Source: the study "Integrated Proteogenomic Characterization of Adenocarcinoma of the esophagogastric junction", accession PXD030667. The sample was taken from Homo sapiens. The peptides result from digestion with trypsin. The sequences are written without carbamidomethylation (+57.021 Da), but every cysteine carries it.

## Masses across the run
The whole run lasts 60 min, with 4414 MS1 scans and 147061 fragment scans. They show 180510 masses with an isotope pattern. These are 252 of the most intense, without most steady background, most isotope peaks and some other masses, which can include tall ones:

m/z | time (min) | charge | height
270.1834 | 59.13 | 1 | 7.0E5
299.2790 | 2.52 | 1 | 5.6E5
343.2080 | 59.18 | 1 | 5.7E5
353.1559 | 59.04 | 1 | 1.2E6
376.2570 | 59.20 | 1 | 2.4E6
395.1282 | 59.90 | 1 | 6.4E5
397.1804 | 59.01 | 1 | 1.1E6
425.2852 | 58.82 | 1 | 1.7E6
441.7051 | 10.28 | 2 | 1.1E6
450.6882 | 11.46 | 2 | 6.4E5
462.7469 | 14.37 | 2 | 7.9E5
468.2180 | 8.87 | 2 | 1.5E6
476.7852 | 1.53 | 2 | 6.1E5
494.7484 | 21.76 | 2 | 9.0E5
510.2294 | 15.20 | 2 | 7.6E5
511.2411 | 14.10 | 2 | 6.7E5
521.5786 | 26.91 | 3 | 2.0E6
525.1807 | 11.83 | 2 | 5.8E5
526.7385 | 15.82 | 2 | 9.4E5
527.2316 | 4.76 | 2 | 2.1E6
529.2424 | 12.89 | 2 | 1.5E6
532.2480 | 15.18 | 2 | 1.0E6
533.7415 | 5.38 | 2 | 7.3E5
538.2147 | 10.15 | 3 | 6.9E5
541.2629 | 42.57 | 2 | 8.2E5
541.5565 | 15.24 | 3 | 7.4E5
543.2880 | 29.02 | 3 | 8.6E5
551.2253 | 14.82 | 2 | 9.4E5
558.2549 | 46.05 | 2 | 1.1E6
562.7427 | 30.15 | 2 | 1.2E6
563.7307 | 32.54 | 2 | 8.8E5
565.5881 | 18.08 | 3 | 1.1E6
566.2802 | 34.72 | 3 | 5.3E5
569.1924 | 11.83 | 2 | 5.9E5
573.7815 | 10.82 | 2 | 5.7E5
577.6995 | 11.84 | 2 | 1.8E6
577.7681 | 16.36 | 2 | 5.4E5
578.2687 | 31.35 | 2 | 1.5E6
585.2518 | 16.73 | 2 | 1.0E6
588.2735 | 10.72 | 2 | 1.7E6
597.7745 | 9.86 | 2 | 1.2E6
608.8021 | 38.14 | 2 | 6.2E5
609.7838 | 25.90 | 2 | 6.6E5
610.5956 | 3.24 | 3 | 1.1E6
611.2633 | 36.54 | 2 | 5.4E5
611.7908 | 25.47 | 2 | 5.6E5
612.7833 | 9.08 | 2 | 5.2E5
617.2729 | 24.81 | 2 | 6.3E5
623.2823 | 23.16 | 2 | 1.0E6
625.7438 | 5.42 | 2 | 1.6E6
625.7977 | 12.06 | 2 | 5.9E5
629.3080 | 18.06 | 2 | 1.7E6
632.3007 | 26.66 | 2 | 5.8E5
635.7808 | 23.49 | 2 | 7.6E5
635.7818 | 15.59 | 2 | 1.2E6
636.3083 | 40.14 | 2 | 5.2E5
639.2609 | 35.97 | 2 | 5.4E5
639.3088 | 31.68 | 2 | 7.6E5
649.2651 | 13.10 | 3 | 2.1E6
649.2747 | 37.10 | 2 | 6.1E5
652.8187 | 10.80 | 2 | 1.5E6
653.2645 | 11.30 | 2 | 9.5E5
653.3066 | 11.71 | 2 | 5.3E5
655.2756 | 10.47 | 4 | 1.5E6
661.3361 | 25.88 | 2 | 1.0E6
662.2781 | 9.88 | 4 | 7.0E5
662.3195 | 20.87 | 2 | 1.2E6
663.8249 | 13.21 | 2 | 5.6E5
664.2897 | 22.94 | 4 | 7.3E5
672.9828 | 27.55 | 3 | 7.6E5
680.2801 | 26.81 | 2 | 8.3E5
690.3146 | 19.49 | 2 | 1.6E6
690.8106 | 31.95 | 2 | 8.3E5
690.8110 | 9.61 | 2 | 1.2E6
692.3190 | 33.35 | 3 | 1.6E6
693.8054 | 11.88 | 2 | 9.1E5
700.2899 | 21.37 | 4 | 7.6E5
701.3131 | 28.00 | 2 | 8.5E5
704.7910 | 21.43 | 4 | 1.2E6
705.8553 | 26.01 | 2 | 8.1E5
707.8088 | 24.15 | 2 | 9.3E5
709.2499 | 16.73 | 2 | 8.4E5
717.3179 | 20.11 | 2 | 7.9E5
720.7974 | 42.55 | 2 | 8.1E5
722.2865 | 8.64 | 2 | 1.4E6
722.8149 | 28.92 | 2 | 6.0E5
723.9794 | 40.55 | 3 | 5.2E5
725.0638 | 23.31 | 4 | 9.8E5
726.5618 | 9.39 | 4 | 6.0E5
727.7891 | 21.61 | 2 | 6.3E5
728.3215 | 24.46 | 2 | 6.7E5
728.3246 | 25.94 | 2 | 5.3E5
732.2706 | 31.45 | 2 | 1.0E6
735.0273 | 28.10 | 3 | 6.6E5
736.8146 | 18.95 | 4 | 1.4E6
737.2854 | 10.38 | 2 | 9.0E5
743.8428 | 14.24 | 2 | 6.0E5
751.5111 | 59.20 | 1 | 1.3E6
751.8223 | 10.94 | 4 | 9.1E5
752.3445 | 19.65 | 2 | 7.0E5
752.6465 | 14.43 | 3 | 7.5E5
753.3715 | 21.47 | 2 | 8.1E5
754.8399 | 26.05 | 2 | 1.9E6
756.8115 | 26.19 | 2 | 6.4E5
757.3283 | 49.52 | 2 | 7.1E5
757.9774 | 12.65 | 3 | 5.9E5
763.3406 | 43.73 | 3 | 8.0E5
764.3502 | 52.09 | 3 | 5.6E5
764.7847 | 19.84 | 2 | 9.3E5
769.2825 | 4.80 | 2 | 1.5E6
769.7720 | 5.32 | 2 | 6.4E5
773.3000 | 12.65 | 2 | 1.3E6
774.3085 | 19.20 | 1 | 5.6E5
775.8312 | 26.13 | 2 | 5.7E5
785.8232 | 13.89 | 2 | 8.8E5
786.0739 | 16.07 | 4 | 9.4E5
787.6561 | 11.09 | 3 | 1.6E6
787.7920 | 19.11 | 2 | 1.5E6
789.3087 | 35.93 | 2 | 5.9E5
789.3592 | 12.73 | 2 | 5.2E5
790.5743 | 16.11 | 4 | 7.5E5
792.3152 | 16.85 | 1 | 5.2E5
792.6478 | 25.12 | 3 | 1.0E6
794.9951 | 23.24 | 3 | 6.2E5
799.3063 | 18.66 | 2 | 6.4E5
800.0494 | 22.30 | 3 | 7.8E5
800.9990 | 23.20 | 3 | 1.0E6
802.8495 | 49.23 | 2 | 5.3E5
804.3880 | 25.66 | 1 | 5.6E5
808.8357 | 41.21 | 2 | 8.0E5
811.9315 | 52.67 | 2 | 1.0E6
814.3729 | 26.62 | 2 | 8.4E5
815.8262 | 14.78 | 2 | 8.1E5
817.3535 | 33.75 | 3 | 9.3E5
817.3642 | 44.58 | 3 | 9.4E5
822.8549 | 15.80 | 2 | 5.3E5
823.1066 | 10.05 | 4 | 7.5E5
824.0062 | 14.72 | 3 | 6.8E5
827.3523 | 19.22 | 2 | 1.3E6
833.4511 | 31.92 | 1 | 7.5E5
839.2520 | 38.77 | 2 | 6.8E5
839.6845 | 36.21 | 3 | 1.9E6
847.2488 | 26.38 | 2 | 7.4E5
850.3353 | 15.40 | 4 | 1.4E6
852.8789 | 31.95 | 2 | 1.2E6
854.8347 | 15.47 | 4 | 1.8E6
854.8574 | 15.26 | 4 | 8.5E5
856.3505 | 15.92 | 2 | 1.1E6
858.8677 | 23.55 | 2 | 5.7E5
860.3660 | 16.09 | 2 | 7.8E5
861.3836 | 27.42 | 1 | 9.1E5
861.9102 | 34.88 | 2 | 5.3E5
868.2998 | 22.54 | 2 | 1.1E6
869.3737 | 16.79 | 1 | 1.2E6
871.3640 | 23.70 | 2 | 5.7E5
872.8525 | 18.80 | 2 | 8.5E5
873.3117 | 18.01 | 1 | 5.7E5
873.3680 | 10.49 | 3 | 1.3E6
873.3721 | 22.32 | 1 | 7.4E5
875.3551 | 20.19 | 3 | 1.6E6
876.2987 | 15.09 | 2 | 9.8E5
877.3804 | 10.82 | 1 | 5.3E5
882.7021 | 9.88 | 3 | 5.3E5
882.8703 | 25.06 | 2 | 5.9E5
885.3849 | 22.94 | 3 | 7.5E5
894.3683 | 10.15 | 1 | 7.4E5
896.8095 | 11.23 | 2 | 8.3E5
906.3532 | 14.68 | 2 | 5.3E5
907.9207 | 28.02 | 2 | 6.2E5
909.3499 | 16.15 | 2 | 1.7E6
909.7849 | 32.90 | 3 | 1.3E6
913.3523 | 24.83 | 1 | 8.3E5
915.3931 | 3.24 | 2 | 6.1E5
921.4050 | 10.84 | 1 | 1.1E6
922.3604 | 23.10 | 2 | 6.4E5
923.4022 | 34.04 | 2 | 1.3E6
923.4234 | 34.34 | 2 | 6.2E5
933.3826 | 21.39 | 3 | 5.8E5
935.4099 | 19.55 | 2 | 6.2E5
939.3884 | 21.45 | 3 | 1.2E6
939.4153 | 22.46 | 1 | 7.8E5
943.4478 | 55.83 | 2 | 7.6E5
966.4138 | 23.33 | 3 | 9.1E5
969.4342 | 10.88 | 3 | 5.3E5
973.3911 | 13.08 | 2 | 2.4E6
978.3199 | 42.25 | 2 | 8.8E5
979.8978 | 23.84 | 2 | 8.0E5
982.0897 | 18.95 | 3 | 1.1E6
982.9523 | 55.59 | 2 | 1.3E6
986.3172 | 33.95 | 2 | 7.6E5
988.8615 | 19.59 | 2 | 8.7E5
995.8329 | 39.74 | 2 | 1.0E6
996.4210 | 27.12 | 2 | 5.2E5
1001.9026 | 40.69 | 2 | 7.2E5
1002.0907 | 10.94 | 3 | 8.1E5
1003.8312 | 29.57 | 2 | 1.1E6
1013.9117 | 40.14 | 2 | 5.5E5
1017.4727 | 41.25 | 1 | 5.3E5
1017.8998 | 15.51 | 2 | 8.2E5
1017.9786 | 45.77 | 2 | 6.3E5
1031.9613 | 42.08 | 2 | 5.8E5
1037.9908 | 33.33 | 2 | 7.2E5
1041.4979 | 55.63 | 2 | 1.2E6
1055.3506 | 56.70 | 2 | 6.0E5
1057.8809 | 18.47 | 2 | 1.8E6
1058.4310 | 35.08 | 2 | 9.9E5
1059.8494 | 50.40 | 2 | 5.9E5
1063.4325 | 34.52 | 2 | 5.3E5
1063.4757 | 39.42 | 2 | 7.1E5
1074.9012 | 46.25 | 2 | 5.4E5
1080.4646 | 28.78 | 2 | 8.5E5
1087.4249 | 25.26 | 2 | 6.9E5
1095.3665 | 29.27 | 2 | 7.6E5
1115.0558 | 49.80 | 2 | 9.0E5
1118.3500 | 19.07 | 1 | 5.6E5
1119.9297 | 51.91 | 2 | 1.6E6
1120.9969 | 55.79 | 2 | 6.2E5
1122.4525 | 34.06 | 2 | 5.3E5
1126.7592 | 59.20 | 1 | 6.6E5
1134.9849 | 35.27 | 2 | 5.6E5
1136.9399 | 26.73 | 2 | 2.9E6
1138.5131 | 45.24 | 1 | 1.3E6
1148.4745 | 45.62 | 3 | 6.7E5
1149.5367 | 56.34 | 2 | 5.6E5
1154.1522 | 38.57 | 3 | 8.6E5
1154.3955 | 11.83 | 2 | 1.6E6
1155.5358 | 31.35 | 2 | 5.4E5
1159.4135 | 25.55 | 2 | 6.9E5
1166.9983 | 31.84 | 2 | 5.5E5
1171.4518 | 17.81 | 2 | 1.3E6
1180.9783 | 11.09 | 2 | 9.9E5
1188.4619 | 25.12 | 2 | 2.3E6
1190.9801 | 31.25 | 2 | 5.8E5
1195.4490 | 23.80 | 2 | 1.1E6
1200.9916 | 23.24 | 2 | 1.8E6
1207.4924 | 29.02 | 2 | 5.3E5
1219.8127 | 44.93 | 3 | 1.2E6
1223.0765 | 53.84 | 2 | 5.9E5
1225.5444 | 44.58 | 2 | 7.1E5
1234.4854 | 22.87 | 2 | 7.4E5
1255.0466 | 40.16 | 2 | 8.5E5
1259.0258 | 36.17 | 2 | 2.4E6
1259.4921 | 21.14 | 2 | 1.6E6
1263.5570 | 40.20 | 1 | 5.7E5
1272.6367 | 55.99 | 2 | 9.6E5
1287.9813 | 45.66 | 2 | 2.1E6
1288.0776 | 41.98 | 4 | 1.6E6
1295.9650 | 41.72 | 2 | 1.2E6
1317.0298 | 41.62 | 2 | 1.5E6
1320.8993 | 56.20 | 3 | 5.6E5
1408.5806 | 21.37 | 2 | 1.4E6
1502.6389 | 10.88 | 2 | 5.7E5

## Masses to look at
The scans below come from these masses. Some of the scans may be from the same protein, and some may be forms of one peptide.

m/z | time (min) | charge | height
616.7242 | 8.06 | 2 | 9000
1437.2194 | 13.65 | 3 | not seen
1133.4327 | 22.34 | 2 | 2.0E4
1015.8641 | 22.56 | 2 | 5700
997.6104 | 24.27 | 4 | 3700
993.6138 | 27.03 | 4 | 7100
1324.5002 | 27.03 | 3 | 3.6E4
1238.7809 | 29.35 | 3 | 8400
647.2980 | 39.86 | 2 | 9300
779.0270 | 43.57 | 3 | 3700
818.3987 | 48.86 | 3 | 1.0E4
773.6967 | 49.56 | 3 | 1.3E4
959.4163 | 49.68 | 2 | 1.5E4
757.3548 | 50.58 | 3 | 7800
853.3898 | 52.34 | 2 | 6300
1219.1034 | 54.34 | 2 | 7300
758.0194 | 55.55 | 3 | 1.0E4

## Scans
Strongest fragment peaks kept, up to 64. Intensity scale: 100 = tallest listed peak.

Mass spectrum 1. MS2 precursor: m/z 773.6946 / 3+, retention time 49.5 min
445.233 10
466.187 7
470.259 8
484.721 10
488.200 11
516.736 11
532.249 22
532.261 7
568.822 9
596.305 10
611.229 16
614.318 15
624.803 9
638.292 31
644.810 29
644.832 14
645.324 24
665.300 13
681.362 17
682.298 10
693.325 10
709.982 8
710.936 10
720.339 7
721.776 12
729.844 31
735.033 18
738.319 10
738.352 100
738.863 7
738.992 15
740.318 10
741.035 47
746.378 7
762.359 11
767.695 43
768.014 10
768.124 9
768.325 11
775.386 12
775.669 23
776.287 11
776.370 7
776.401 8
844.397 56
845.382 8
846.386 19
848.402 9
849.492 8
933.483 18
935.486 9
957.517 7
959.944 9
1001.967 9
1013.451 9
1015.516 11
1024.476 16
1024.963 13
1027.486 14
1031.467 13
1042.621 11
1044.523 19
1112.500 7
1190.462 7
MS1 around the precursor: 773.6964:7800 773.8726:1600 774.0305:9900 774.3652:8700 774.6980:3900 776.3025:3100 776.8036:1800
Peptide matches: {"ELTNRHS[Phospho]LPFSLPSQMEPR": "weak, 50%", "ELT[Phospho]NRHSLPFSLPSQMEPR": "very weak, 30%", "another sequence or form": "very weak, 20%"}
The peaks do not settle the modification site.
From: E3 ubiquitin-protein ligase CBL (CBL, P22681), if the peptide is right
Ion assignments (top candidate): 532.25 = y4+, 596.31 = y10++, 614.32 = b5+, 638.29 = b10++, 644.83 = y11++, 729.84 = b12-NH3++, 738.35 = b12++, 741.04 = p-H3PO4+++, 767.70 = p-H2O+++, 768.01 = p-NH3+++, 844.40 = y7+, 933.48 = b8-H3PO4+, 959.94 = b16++, 1013.45 = b8-H2O+, 1024.48 = b17++, 1027.49 = y9-NH3+, 1031.47 = b8+, 1044.52 = y9+

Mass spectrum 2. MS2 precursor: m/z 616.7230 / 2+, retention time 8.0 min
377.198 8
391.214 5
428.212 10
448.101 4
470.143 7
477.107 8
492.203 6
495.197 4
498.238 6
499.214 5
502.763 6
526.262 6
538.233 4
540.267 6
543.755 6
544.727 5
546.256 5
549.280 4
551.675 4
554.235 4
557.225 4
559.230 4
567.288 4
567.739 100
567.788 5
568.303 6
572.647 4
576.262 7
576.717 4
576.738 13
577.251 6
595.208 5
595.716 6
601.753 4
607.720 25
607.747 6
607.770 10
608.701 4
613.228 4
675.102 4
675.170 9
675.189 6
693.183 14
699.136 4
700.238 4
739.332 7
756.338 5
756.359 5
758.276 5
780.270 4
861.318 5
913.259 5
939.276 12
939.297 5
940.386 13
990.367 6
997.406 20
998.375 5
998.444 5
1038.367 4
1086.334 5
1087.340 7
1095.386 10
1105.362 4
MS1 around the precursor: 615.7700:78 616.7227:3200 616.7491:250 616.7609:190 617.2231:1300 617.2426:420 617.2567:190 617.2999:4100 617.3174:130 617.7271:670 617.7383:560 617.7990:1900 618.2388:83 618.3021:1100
Peptide matches: {"HGS[Phospho]DSEYTEK": "very strong, 98%"}
From: Ephrin type-B receptor 3 (EPHB3, P54753)
Ion assignments: 377.20 = y3+, 470.14 = b8-H2O++, 477.11 = b4+, 499.21 = y9-H3PO4++, 540.27 = y4+, 567.74 = p-H3PO4++, 595.21 = b6-H3PO4+, 607.72 = p-H2O++, 675.17 = b6-H2O+, 693.18 = b6+, 756.34 = y6+, 758.28 = b7-H3PO4+, 939.30 = b8-H2O+, 940.39 = y8-H3PO4+, 997.41 = y9-H3PO4+, 1038.37 = y8+, 1086.33 = b9+, 1095.39 = y9+

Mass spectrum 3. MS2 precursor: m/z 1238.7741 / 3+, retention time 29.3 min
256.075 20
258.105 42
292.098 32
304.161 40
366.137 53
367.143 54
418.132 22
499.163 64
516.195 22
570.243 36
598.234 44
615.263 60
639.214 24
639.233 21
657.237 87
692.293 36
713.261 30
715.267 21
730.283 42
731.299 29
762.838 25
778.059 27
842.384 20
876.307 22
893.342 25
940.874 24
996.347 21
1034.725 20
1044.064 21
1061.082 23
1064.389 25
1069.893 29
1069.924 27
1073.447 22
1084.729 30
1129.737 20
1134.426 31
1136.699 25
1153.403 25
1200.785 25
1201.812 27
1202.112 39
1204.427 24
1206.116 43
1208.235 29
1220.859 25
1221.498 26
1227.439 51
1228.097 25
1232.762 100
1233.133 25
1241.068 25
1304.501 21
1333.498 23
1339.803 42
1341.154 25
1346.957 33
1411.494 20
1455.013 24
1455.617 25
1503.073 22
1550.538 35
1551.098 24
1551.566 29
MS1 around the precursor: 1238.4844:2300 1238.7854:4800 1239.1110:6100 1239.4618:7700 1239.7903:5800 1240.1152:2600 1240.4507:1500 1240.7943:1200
Peptide matches: {"QEEEVDYES[Phospho]EEEEEREGEENDDEDMQEER": "strong, 90%"}
From: DNA-directed RNA polymerase I subunit RPA1 (POLR1A, O95602)
Ion assignments: 258.11 = b2+, 304.16 = y2+, 499.16 = b4-NH3+, 516.20 = b4+, 598.23 = b5-NH3+, 615.26 = b5+, 692.29 = y5+, 713.26 = b6-NH3+, 730.28 = b6+, 893.34 = b7+, 940.87 = y15++, 1069.89 = y17++, 1134.43 = y18++, 1153.40 = b18++, 1206.12 = p-H3PO4+++, 1232.76 = p-H2O+++, 1346.96 = y21++, 1411.49 = y22++, 1550.54 = y24++, 1551.10 = y25-H3PO4++

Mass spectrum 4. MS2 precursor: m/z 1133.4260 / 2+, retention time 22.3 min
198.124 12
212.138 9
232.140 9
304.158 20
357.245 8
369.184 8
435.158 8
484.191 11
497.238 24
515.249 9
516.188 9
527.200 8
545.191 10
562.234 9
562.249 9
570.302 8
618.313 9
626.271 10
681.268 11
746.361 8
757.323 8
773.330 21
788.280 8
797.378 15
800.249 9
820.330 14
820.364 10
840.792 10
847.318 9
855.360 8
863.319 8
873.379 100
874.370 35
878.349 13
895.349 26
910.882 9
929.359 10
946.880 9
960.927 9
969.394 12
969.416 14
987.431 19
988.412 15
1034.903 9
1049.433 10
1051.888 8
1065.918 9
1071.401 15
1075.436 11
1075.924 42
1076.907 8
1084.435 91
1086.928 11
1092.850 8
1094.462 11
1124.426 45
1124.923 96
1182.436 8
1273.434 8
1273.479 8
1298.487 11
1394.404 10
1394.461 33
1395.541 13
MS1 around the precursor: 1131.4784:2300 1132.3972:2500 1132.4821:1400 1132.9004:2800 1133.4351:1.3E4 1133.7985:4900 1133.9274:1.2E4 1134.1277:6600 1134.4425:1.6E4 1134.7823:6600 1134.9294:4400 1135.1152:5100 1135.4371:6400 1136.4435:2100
Peptide matches: {"EKQEEEVDYES[Phospho]EEEEER": "strong, 90%", "EKQEEEVDY[Phospho]ESEEEEER": "very weak, 10%"}
The peaks do not settle the modification site.
From: DNA-directed RNA polymerase I subunit RPA1 (POLR1A, O95602)
Ion assignments (top candidate): 304.16 = y2+, 497.24 = b4-H2O+, 515.25 = b4+, 562.25 = y4+, 626.27 = b5-H2O+, 773.33 = b6+, 788.28 = b12++, 820.33 = y6+, 855.36 = b7-NH3+, 969.42 = b8-H2O+, 987.43 = b8+, 1084.44 = p-H3PO4++, 1124.43 = p-H2O++, 1124.92 = p-NH3++, 1394.46 = y10+, 1395.54 = y11-H3PO4+

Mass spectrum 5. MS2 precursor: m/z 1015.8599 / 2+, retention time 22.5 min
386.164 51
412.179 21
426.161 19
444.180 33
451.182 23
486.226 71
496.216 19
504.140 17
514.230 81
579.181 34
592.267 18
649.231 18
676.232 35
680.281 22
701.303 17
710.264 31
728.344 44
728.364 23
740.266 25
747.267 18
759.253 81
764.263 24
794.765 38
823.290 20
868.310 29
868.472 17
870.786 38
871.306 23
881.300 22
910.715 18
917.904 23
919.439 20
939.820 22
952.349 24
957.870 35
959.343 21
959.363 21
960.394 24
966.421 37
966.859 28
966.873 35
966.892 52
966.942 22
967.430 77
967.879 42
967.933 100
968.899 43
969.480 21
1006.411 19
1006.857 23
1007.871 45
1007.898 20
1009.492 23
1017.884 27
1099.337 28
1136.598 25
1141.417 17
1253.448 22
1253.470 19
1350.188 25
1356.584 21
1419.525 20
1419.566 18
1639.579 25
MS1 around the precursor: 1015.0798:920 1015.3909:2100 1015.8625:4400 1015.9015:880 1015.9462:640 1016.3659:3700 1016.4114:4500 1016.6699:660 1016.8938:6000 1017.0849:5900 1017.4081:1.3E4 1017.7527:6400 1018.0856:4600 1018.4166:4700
Peptide matches: {"QGAEGAPS[Phospho]PNYDDDDDER": "strong, 90%"}
From: E3 ubiquitin-protein ligase CBL (CBL, P22681)
Ion assignments: 386.16 = b4+, 426.16 = b5-NH3+, 486.23 = a6+, 496.22 = b6-H2O+, 514.23 = b6+, 649.23 = y5+, 710.26 = y12-H3PO4++, 759.25 = y12++, 764.26 = y6+, 794.77 = y13++, 823.29 = y14++, 966.87 = p-H3PO4++, 1006.86 = p-H2O++, 1253.45 = y10+, 1419.53 = y12-H3PO4+

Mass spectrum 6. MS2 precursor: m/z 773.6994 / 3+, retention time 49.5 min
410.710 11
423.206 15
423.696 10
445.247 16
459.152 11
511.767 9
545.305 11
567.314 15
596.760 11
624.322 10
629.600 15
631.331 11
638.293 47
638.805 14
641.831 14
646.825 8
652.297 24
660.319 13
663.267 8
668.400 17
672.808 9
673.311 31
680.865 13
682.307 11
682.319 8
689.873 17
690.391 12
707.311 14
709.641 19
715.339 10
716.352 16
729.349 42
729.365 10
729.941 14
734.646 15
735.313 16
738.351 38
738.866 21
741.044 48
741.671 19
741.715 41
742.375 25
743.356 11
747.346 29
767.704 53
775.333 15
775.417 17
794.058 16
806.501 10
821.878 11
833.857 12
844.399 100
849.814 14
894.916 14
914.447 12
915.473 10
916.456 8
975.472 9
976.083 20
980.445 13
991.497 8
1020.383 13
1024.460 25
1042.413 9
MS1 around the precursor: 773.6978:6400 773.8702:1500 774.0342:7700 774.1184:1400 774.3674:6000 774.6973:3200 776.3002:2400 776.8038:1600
Peptide matches: {"ELTNRHS[Phospho]LPFSLPSQMEPR": "very weak, 35%", "ELT[Phospho]NRHSLPFSLPSQMEPR": "very weak, 5%", "another sequence or form": "weak, 60%"}
The peaks do not settle the modification site.
From: E3 ubiquitin-protein ligase CBL (CBL, P22681), if the peptide is right
Ion assignments (top candidate): 410.71 = b7-H3PO4++, 445.25 = int. LPFS, 638.29 = b10++, 660.32 = y5+, 672.81 = b11-H2O++, 673.31 = b11-NH3++, 729.35 = b12-H2O++, 738.35 = b12++, 741.04 = p-H3PO4+++, 747.35 = y6+, 767.70 = p-H2O+++, 821.88 = b14-NH3++, 844.40 = y7+, 975.47 = b17-H3PO4++, 1024.46 = b17++

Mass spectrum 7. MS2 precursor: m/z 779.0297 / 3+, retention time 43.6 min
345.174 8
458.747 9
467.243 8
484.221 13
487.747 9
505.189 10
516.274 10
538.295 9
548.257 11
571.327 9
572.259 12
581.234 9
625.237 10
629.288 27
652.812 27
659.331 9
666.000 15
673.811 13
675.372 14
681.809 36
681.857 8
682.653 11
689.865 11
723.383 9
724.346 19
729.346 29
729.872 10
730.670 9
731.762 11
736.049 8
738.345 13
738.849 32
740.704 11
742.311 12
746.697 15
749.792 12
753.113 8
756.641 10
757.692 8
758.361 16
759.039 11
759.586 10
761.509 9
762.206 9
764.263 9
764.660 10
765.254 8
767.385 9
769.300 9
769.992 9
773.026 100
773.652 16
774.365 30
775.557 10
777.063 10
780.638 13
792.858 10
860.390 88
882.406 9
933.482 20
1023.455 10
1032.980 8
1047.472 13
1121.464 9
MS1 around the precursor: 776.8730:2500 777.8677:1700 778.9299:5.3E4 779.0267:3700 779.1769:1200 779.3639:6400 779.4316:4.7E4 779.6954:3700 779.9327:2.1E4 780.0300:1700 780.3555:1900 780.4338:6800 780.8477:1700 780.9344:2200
Peptide matches: {"ELTNRHS[Phospho]LPFSLPSQM[Oxidation]EPR": "weak, 40%", "ELT[Phospho]NRHSLPFSLPSQM[Oxidation]EPR": "very weak, 10%", "another sequence or form": "weak, 50%"}
The peaks do not settle the modification site.
From: E3 ubiquitin-protein ligase CBL (CBL, P22681), if the peptide is right
Ion assignments (top candidate): 467.24 = b8-H3PO4++, 548.26 = y4+, 629.29 = b10-H2O++, 652.81 = y11++, 681.81 = b11++, 729.35 = b12-H2O++, 738.35 = b12++, 773.03 = p-H2O+++, 792.86 = y13++, 860.39 = y7+, 933.48 = b8-H3PO4+, 1023.46 = b17-H2O++

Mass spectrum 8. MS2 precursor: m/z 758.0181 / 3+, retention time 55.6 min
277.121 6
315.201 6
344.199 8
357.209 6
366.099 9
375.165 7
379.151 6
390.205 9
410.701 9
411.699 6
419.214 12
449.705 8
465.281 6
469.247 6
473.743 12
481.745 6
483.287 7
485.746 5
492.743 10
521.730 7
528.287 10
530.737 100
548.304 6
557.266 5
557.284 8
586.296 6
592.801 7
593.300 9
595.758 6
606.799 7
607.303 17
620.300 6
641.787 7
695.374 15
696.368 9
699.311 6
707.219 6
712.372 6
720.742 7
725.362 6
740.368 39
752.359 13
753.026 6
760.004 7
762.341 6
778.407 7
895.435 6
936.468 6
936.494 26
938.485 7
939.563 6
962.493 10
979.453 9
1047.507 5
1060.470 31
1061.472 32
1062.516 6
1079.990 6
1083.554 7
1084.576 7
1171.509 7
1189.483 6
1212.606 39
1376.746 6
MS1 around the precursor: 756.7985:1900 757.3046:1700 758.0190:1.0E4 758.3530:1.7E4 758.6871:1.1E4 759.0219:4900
Peptide matches: {"LDHINFPVFEPST[Phospho]PDPAPAK": "strong, 90%", "LDHINFPVFEPS[Phospho]TPDPAPAK": "very weak, 10%"}
The peaks do not settle the modification site.
From: Nonsense-mediated mRNA decay factor SMG8 (SMG8, Q8ND04)
Ion assignments (top candidate): 315.20 = y3+, 410.70 = b7-NH3++, 419.21 = b7++, 481.75 = y10-H3PO4++, 483.29 = y5+, 521.73 = y10-H2O++, 530.74 = y10++, 593.30 = b5+, 606.80 = b10++, 695.37 = y7+, 712.37 = a6+, 725.36 = p-H3PO4+++, 740.37 = b6+, 752.36 = p-NH3+++, 778.41 = y8-H3PO4+, 936.49 = b8+, 962.49 = y10-H3PO4+, 979.45 = b17++, 1060.47 = y10+, 1061.47 = y10+ iso1, 1079.99 = y19++, 1083.55 = b9+, 1171.51 = y11-H2O+, 1212.61 = b10+

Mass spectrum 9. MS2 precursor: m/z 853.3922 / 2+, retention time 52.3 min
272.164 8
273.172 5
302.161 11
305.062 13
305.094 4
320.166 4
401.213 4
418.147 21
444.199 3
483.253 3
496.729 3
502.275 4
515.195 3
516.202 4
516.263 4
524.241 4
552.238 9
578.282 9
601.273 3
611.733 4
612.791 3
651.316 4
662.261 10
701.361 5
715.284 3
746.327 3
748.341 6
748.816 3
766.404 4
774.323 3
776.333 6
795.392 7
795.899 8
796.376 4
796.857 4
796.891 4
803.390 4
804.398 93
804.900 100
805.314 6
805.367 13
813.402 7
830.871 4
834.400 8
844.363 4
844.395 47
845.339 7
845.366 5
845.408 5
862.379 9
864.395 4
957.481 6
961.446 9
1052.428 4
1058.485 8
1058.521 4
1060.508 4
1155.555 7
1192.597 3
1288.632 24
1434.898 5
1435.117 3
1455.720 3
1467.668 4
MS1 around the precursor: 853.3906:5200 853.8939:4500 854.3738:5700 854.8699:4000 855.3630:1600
Peptide matches: {"HS[Phospho]LPFSLPSQMEPR": "very strong, 99%"}
From: E3 ubiquitin-protein ligase CBL (CBL, P22681)
Ion assignments: 305.06 = b2+, 320.17 = b3-H3PO4+, 401.21 = y3+, 418.15 = b3+, 515.20 = b4+, 651.32 = b6-H3PO4+, 662.26 = b5+, 701.36 = y12++, 804.40 = p-H3PO4++, 804.90 = p-H3PO4++ iso1, 844.36 = b7-H2O+, 844.40 = y7+, 862.38 = b7+, 957.48 = y8+, 1288.63 = y11+

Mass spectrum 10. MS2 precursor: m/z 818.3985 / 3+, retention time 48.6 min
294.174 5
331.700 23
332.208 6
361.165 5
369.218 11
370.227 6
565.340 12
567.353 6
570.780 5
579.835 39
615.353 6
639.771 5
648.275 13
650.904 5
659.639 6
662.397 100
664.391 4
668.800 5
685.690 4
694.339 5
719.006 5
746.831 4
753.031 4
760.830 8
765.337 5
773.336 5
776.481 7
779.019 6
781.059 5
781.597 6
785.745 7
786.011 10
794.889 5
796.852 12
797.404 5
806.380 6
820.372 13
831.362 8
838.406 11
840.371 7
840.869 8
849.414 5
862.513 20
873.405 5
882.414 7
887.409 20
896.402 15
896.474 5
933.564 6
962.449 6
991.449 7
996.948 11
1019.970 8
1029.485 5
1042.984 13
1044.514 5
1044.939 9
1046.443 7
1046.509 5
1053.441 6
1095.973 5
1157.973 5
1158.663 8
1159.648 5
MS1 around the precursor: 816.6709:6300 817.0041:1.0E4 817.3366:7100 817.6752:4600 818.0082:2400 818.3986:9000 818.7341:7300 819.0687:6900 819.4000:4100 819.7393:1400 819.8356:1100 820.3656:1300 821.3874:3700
Peptide matches: {"VERPPS[Phospho]PFSM[Oxidation]APQASLPPVPPR": "moderate, 75%", "VERPPSPFS[Phospho]M[Oxidation]APQASLPPVPPR": "very weak, 15%"}
The peaks do not settle the modification site.
From: E3 ubiquitin-protein ligase CBL (CBL, P22681)
Ion assignments (top candidate): 331.70 = y6++, 369.22 = y3+, 565.34 = y5+, 579.84 = y11++, 615.35 = y12++, 639.77 = b11-NH3++, 648.28 = b11++, 662.40 = y6+, 760.83 = b13++, 785.75 = p-H3PO4+++, 797.40 = y15-NH3++, 831.36 = b15-NH3++, 862.51 = y8+, 887.41 = b16-H2O++, 896.40 = b16++, 933.56 = y9+, 1042.98 = b19++, 1158.66 = y11+

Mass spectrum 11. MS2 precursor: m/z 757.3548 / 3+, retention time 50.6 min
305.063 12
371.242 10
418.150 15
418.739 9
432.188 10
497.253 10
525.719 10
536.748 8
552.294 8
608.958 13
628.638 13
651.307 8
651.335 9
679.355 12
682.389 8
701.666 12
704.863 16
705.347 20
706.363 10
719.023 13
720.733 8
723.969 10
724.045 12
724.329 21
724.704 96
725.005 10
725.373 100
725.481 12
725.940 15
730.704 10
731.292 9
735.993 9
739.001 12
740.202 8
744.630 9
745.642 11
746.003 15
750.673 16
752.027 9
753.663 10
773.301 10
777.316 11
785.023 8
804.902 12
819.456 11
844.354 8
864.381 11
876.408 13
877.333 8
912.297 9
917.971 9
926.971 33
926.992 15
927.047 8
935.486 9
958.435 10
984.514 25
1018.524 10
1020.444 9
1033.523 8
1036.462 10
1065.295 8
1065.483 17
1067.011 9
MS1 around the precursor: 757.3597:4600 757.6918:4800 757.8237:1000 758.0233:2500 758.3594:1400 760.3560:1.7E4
Peptide matches: {"HS[Phospho]LPFSLPSQMEPRPDVPR": "strong, 90%"}
From: E3 ubiquitin-protein ligase CBL (CBL, P22681)
Ion assignments: 305.06 = b2+, 371.24 = y3+, 418.15 = b3+, 418.74 = y7++, 651.34 = b6-H3PO4+, 704.86 = y12++, 724.70 = p-H3PO4+++, 731.29 = b6-H2O+, 804.90 = y14++, 819.46 = y7-NH3+, 917.97 = y16-H2O++, 926.97 = y16++, 1067.01 = y18++

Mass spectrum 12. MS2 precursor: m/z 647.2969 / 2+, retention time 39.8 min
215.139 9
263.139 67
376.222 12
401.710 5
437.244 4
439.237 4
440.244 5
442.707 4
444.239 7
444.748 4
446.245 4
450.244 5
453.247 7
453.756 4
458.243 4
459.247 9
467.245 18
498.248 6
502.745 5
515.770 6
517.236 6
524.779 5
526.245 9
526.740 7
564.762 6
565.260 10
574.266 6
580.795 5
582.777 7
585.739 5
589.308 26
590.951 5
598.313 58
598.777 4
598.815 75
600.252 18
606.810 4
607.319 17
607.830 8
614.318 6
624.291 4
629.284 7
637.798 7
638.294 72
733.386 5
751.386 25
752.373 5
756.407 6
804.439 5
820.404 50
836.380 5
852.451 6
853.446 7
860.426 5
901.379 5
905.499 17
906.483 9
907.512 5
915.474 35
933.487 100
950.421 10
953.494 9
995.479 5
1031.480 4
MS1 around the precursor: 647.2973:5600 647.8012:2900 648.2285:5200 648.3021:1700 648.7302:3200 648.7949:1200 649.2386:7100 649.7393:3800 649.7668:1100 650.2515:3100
Peptide matches: {"ELTNRHS[Phospho]LPF": "very strong, 99%"}
From: E3 ubiquitin-protein ligase CBL (CBL, P22681)
Ion assignments: 215.14 = a2+, 263.14 = y2+, 376.22 = y3+, 467.25 = b8-H3PO4++, 515.77 = b9-H3PO4++, 517.24 = y8-H2O++, 526.25 = y8++, 564.76 = b9++, 574.27 = y9-NH3++, 582.78 = y9++, 598.31 = p-H3PO4++, 598.82 = p-H3PO4++ iso1, 614.32 = b5+, 638.29 = p-H2O++, 733.39 = b6-H2O+, 751.39 = b6+, 820.40 = b7-H3PO4+, 836.38 = y6+, 852.45 = y7-H3PO4+, 933.49 = b8-H3PO4+, 950.42 = y7+, 953.49 = y8-H3PO4+, 1031.48 = b8+

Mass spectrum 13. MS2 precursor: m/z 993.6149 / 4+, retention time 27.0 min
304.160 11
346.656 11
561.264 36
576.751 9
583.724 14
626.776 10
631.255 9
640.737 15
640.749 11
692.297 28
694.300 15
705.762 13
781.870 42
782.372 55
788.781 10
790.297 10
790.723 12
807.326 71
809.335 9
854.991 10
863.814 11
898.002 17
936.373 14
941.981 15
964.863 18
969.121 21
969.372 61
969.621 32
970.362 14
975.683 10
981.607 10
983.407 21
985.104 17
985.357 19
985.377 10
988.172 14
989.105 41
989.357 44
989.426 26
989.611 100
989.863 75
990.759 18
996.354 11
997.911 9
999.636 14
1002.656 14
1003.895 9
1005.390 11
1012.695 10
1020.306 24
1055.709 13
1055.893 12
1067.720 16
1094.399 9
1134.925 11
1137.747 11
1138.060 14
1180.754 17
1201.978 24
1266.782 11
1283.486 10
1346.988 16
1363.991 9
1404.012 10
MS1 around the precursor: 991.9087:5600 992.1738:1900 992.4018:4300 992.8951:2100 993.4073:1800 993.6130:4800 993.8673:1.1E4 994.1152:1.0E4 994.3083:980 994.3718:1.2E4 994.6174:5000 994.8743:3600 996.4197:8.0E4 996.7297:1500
Peptide matches: {"EKQEEEVDY[Phospho]ESEEEEEREGEENDDEDMQEER": "strong, 85%", "EKQEEEVDYES[Phospho]EEEEEREGEENDDEDMQEER": "very weak, 5%"}
The peaks do not settle the modification site.
From: DNA-directed RNA polymerase I subunit RPA1 (POLR1A, O95602)
Ion assignments (top candidate): 304.16 = y2+, 346.66 = y5++, 561.26 = y4+, 583.72 = y9++, 640.74 = y10++, 692.30 = y5+, 790.30 = y6-NH3+, 807.33 = y6+, 854.99 = b20+++, 898.00 = b21+++, 936.37 = y7+, 969.12 = p-H3PO4++++, 969.37 = p-H3PO4++++ iso1, 969.62 = p-H3PO4++++ iso2, 989.11 = p-H2O++++, 989.36 = p-NH3++++, 989.61 = p-NH3++++ iso1, 989.86 = p-NH3++++ iso2, 1005.39 = y16++, 1012.70 = b24+++, 1055.71 = b25+++, 1137.75 = b27+++

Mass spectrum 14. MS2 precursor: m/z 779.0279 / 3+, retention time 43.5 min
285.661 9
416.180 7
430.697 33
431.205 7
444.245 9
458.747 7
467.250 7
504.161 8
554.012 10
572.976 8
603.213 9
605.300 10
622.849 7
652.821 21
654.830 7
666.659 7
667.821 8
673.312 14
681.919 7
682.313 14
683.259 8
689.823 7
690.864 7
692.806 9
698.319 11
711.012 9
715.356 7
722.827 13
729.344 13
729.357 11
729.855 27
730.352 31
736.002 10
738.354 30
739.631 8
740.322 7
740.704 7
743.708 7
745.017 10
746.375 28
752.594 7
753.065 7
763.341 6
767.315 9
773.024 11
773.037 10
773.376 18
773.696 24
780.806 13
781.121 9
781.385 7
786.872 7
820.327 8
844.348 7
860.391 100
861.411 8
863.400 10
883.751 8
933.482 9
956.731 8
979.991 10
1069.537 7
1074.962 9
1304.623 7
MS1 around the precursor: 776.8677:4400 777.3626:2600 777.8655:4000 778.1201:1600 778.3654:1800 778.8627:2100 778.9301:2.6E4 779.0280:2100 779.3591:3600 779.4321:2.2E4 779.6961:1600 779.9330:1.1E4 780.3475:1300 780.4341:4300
Peptide matches: {"ELTNRHS[Phospho]LPFSLPSQM[Oxidation]EPR": "very weak, 35%", "ELT[Phospho]NRHSLPFSLPSQM[Oxidation]EPR": "very weak, 25%", "another sequence or form": "weak, 40%"}
The peaks do not settle the modification site.
From: E3 ubiquitin-protein ligase CBL (CBL, P22681), if the peptide is right
Ion assignments (top candidate): 430.70 = y7++, 467.25 = b8-H3PO4++, 652.82 = y11++, 673.31 = b11-NH3++, 729.36 = b12-H2O++, 729.86 = b12-NH3++, 730.35 = b12-NH3++ iso1, 738.35 = b12++, 746.38 = p-H3PO4+++, 763.34 = y6+, 773.04 = p-H2O+++, 773.38 = p-H2O+++ iso1, 786.87 = b13++, 860.39 = y7+, 933.48 = b8-H3PO4+, 1304.62 = y11+

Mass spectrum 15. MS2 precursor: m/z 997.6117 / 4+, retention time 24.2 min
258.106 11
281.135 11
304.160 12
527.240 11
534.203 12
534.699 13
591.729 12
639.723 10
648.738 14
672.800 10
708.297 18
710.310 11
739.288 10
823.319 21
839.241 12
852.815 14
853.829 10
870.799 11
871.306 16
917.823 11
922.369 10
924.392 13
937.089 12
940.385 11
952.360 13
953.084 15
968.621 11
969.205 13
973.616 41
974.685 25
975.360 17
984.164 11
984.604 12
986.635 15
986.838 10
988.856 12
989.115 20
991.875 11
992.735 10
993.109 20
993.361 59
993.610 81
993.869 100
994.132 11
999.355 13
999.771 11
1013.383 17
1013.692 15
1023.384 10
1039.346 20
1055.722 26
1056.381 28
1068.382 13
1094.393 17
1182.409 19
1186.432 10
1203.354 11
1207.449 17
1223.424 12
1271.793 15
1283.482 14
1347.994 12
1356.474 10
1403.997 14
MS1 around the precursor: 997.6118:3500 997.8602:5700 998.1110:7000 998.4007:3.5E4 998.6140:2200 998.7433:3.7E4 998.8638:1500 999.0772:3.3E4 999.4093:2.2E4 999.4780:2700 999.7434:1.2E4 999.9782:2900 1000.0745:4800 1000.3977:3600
Compared with scan 13, this peptide measures about 15.99 Da heavier. The peaks in common include that scan's b25+++ and y2+. Shifted by that mass, divided by the ion's charge: that scan's y5+ to 708.30, y6+ to 823.32, y7+ to 952.36, y10++ to 648.74, y16++ to 1013.38.
Peptide matches: {"EKQEEEVDY[Phospho]ESEEEEEREGEENDDEDM[Oxidation]QEER": "moderate, 75%", "EKQEEEVDYES[Phospho]EEEEEREGEENDDEDM[Oxidation]QEER": "very weak, 10%"}
The peaks do not settle the modification site.
From: DNA-directed RNA polymerase I subunit RPA1 (POLR1A, O95602)
Ion assignments (top candidate): 281.14 = y4++, 304.16 = y2+, 534.20 = y8++, 639.72 = y10-H2O++, 648.74 = y10++, 708.30 = y5+, 823.32 = y6+, 852.82 = b13++, 870.80 = y14++, 871.31 = y14++ iso1, 952.36 = y7+, 993.11 = p-H2O++++, 993.36 = p-NH3++++, 993.61 = p-NH3++++ iso1, 993.87 = p-NH3++++ iso2, 1013.38 = y16++, 1039.35 = y24+++, 1055.72 = b25+++, 1182.41 = y9+, 1271.79 = b30+++

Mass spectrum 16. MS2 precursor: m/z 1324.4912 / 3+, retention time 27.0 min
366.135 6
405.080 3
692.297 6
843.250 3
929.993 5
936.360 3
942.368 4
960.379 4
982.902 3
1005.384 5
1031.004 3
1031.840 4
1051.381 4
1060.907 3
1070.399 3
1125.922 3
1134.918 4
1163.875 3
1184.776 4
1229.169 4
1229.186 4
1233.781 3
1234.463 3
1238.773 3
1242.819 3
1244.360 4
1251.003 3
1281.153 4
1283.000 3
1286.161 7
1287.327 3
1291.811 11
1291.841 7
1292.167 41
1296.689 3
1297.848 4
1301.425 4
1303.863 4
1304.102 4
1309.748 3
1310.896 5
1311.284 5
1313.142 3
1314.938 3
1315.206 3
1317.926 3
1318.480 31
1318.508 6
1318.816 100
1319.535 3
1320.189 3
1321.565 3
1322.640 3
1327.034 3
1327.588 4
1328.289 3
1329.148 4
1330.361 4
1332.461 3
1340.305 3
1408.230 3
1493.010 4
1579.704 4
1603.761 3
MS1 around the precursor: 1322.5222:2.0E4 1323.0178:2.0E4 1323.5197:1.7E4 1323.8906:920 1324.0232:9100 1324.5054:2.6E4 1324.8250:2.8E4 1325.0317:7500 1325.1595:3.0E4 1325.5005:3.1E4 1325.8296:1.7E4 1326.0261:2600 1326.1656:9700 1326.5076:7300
Peptide matches: {"EKQEEEVDY[Phospho]ESEEEEEREGEENDDEDMQEER": "very weak, 30%", "EKQEEEVDYES[Phospho]EEEEEREGEENDDEDMQEER": "very weak, 30%", "another sequence or form": "weak, 40%"}
The peaks do not settle the modification site.
From: DNA-directed RNA polymerase I subunit RPA1 (POLR1A, O95602), if the peptide is right
Ion assignments (top candidate): 692.30 = y5+, 936.36 = y7+, 1005.38 = y16++, 1051.38 = y8+, 1060.91 = y17-H2O++, 1125.92 = y18-NH3++, 1238.77 = y29+++, 1291.84 = p-H3PO4+++, 1318.48 = p-H2O+++, 1318.82 = p-NH3+++, 1493.01 = y23++

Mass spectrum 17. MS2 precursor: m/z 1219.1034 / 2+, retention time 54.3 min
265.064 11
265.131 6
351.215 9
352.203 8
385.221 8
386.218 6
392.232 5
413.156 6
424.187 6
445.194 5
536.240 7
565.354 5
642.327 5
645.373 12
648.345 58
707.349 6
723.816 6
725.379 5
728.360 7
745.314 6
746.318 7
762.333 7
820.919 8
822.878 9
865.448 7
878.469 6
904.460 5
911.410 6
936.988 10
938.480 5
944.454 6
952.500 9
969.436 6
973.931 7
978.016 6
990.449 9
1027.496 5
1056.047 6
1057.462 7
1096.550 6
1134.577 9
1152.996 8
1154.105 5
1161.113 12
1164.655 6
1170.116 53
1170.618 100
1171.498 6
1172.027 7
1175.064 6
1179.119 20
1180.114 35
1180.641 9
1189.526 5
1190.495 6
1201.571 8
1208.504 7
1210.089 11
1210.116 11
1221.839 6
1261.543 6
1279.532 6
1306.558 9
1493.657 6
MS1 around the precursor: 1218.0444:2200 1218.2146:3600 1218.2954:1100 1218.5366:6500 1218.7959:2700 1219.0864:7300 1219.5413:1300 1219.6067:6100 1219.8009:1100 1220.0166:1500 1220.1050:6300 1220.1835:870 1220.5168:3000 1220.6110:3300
Peptide matches: {"VERPPS[Phospho]PFSMAPQASLPPVPPR": "strong, 90%"}
From: E3 ubiquitin-protein ligase CBL (CBL, P22681)
Ion assignments: 351.22 = y3-H2O+, 352.20 = y3-NH3+, 385.22 = b3+, 565.35 = y5+, 645.37 = y6-NH3+, 648.35 = b6-H3PO4+, 746.32 = b6+, 822.88 = b15-H2O++, 978.02 = y19-H3PO4++, 990.45 = b8+, 1056.05 = y20-H3PO4++, 1096.55 = y20-NH3++, 1170.12 = p-H3PO4++, 1170.62 = p-H3PO4++ iso1, 1190.50 = b10-H2O+, 1208.50 = b10+, 1210.12 = p-H2O++, 1261.54 = b11-H2O+, 1279.53 = b11+

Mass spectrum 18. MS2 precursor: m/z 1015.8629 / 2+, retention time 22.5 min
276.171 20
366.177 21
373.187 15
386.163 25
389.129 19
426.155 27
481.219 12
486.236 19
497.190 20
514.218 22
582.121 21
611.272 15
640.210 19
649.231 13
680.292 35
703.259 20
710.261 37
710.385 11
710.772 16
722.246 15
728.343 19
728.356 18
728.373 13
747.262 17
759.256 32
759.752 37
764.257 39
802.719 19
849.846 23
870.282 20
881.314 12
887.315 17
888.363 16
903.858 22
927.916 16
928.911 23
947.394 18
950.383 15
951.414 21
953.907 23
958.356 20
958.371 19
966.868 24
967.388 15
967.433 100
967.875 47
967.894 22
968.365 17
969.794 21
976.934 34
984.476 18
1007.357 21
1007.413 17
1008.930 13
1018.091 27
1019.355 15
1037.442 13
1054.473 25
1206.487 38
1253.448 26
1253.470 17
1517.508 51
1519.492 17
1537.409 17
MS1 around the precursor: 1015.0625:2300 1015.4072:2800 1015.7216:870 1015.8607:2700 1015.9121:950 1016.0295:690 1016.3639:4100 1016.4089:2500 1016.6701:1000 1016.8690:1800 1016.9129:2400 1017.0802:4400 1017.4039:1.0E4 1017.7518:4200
The same precursor as scan 5 and at about the same time. The peaks in common include that scan's b4+, b6+, y5+, y6+, y10+ and y12++.
Peptide matches: {"QGAEGAPS[Phospho]PNYDDDDDER": "strong, 90%"}
From: E3 ubiquitin-protein ligase CBL (CBL, P22681)
Ion assignments: 386.16 = b4+, 426.16 = b5-NH3+, 497.19 = b6-NH3+, 514.22 = b6+, 611.27 = b7+, 649.23 = y5+, 680.29 = b8-H3PO4+, 710.26 = y12-H3PO4++, 759.26 = y12++, 759.75 = y12++ iso1, 764.26 = y6+, 966.87 = p-H3PO4++, 1007.36 = p-NH3++, 1054.47 = b11-H3PO4+, 1253.45 = y10+, 1517.51 = y12+

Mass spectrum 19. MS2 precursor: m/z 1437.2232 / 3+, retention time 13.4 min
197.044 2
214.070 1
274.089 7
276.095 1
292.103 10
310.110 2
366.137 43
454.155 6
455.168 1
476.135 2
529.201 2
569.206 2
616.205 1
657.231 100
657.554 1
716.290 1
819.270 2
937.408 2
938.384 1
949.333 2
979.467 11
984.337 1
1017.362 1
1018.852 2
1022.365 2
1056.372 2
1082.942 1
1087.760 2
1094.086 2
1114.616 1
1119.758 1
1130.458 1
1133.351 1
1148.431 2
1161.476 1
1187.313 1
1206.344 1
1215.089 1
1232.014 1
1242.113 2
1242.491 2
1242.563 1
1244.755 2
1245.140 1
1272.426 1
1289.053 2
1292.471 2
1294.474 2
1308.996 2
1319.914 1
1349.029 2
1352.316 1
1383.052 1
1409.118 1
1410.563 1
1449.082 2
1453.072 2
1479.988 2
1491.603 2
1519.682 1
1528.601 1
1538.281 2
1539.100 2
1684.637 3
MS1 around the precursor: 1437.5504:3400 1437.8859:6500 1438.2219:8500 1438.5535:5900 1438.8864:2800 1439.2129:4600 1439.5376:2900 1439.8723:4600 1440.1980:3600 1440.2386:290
Peptide matches: no peptide assigned

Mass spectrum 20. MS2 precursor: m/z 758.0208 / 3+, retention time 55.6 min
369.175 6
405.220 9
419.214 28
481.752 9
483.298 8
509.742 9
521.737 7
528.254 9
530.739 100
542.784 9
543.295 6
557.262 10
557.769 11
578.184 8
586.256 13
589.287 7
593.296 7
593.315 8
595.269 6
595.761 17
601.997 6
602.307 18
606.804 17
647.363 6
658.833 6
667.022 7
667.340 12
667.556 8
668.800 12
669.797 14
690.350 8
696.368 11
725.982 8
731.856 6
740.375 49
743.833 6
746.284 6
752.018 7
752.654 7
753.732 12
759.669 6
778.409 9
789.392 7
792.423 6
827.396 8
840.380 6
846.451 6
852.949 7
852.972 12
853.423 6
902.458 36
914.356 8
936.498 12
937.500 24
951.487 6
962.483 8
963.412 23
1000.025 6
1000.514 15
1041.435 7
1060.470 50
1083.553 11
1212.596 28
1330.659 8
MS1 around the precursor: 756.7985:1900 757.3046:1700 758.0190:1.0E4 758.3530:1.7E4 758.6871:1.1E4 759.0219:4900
The same precursor as scan 8 and at about the same time. Recurring here: that scan's b7++, b8+, b9+, b10+, b10++, y5+, y10+ and y10++.
Peptide matches: {"LDHINFPVFEPST[Phospho]PDPAPAK": "moderate, 80%", "LDHINFPVFEPS[Phospho]TPDPAPAK": "very weak, 10%"}
The peaks do not settle the modification site.
From: Nonsense-mediated mRNA decay factor SMG8 (SMG8, Q8ND04)
Ion assignments (top candidate): 419.21 = b7++, 481.75 = y10-H3PO4++, 483.30 = y5+, 521.74 = y10-H2O++, 530.74 = y10++, 578.18 = int. PST[Phospho]PD, 586.26 = y11-H2O++, 593.30 = b5+, 595.27 = y11++, 606.80 = b10++, 668.80 = y12++, 740.38 = b6+, 752.02 = p-H2O+++, 778.41 = y8-H3PO4+, 840.38 = y15++, 936.50 = b8+, 962.48 = y10-H3PO4+, 963.41 = y9+, 1060.47 = y10+, 1083.55 = b9+, 1212.60 = b10+

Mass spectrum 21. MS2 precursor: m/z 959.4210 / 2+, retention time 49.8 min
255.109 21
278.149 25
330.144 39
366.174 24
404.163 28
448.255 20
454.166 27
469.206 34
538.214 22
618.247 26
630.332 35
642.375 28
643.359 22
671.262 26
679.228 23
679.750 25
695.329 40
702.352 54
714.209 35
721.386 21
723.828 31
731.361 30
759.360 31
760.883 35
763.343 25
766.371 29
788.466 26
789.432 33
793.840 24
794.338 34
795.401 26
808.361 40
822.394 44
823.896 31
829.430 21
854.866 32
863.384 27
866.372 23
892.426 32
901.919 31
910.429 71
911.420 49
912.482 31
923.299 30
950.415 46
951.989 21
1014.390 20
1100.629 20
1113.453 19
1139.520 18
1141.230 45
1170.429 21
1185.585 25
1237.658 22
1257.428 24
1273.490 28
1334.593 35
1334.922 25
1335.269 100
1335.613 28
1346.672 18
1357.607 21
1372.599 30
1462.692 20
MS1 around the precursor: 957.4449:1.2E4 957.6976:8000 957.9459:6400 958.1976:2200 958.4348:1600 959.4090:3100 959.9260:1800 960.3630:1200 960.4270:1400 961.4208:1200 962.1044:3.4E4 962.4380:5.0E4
Peptide matches: {"SSGAGGGSGSGGS[Phospho]GSGGLIGLMK": "very weak, 35%", "SSGAGGGSGSGGSGS[Phospho]GGLIGLMK": "very weak, 30%", "SSGAGGGSGS[Phospho]GGSGSGGLIGLMK": "very weak, 20%"}
The peaks do not settle the modification site.
From: E3 ubiquitin-protein ligase CBL (CBL, P22681)
Ion assignments (top candidate): 278.15 = y2+, 448.26 = y4+, 618.25 = b9+, 630.33 = y15-H3PO4++, 702.35 = y17-H3PO4++, 759.36 = y19-H3PO4++, 788.47 = y8+, 808.36 = y19++, 863.38 = y21-H2O++, 910.43 = p-H3PO4++, 950.42 = p-H2O++, 1139.52 = y12-NH3+, 1346.67 = y16-H3PO4+, 1357.61 = y15+, 1372.60 = b19-H3PO4+

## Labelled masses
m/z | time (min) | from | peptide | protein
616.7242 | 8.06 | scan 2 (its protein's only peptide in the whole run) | HGS[Phospho]DSEYTEK | EPHB3 (rests on one peptide)
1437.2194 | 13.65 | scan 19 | unassigned | -
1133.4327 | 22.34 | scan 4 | EKQEEEVDYES[Phospho]EEEEER (site uncertain) | POLR1A
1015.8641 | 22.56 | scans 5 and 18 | QGAEGAPS[Phospho]PNYDDDDDER | CBL
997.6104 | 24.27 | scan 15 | EKQEEEVDY[Phospho]ESEEEEEREGEENDDEDM[Oxidation]QEER (site uncertain) | POLR1A
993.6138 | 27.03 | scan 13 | EKQEEEVDY[Phospho]ESEEEEEREGEENDDEDMQEER (site uncertain) | POLR1A
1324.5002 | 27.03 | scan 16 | EKQEEEVDY[Phospho]ESEEEEEREGEENDDEDMQEER (only a guess) | POLR1A, if the peptide is right
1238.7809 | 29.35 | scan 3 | QEEEVDYES[Phospho]EEEEEREGEENDDEDMQEER | POLR1A
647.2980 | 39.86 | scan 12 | ELTNRHS[Phospho]LPF | CBL
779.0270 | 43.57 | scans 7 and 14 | ELTNRHS[Phospho]LPFSLPSQM[Oxidation]EPR (only a guess) | CBL, if the peptide is right
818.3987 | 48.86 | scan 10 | VERPPS[Phospho]PFSM[Oxidation]APQASLPPVPPR (site uncertain) | CBL
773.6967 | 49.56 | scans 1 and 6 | ELTNRHS[Phospho]LPFSLPSQMEPR (only a guess) | CBL, if the peptide is right
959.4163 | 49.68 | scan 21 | SSGAGGGSGSGGS[Phospho]GSGGLIGLMK (site uncertain) | CBL
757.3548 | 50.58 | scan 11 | HS[Phospho]LPFSLPSQMEPRPDVPR | CBL
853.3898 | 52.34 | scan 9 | HS[Phospho]LPFSLPSQMEPR | CBL
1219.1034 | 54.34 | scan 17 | VERPPS[Phospho]PFSMAPQASLPPVPPR | CBL
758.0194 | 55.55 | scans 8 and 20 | LDHINFPVFEPST[Phospho]PDPAPAK (site uncertain) | SMG8

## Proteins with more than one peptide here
- Scans 3, 4, 13 and 15: 3 peptides of DNA-directed RNA polymerase I subunit RPA1 (POLR1A, O95602). These scans cover residues 1419-1449 of its 1720 residues. Scan 16 may belong here too.
- Scans 5, 9, 10, 11, 12, 17, 18 and 21: 6 peptides of E3 ubiquitin-protein ligase CBL (CBL, P22681). These scans cover residues 8-30, 445-462, 478-499 and 613-636 of its 906 residues. Scans 1, 6, 7 and 14 may belong here too.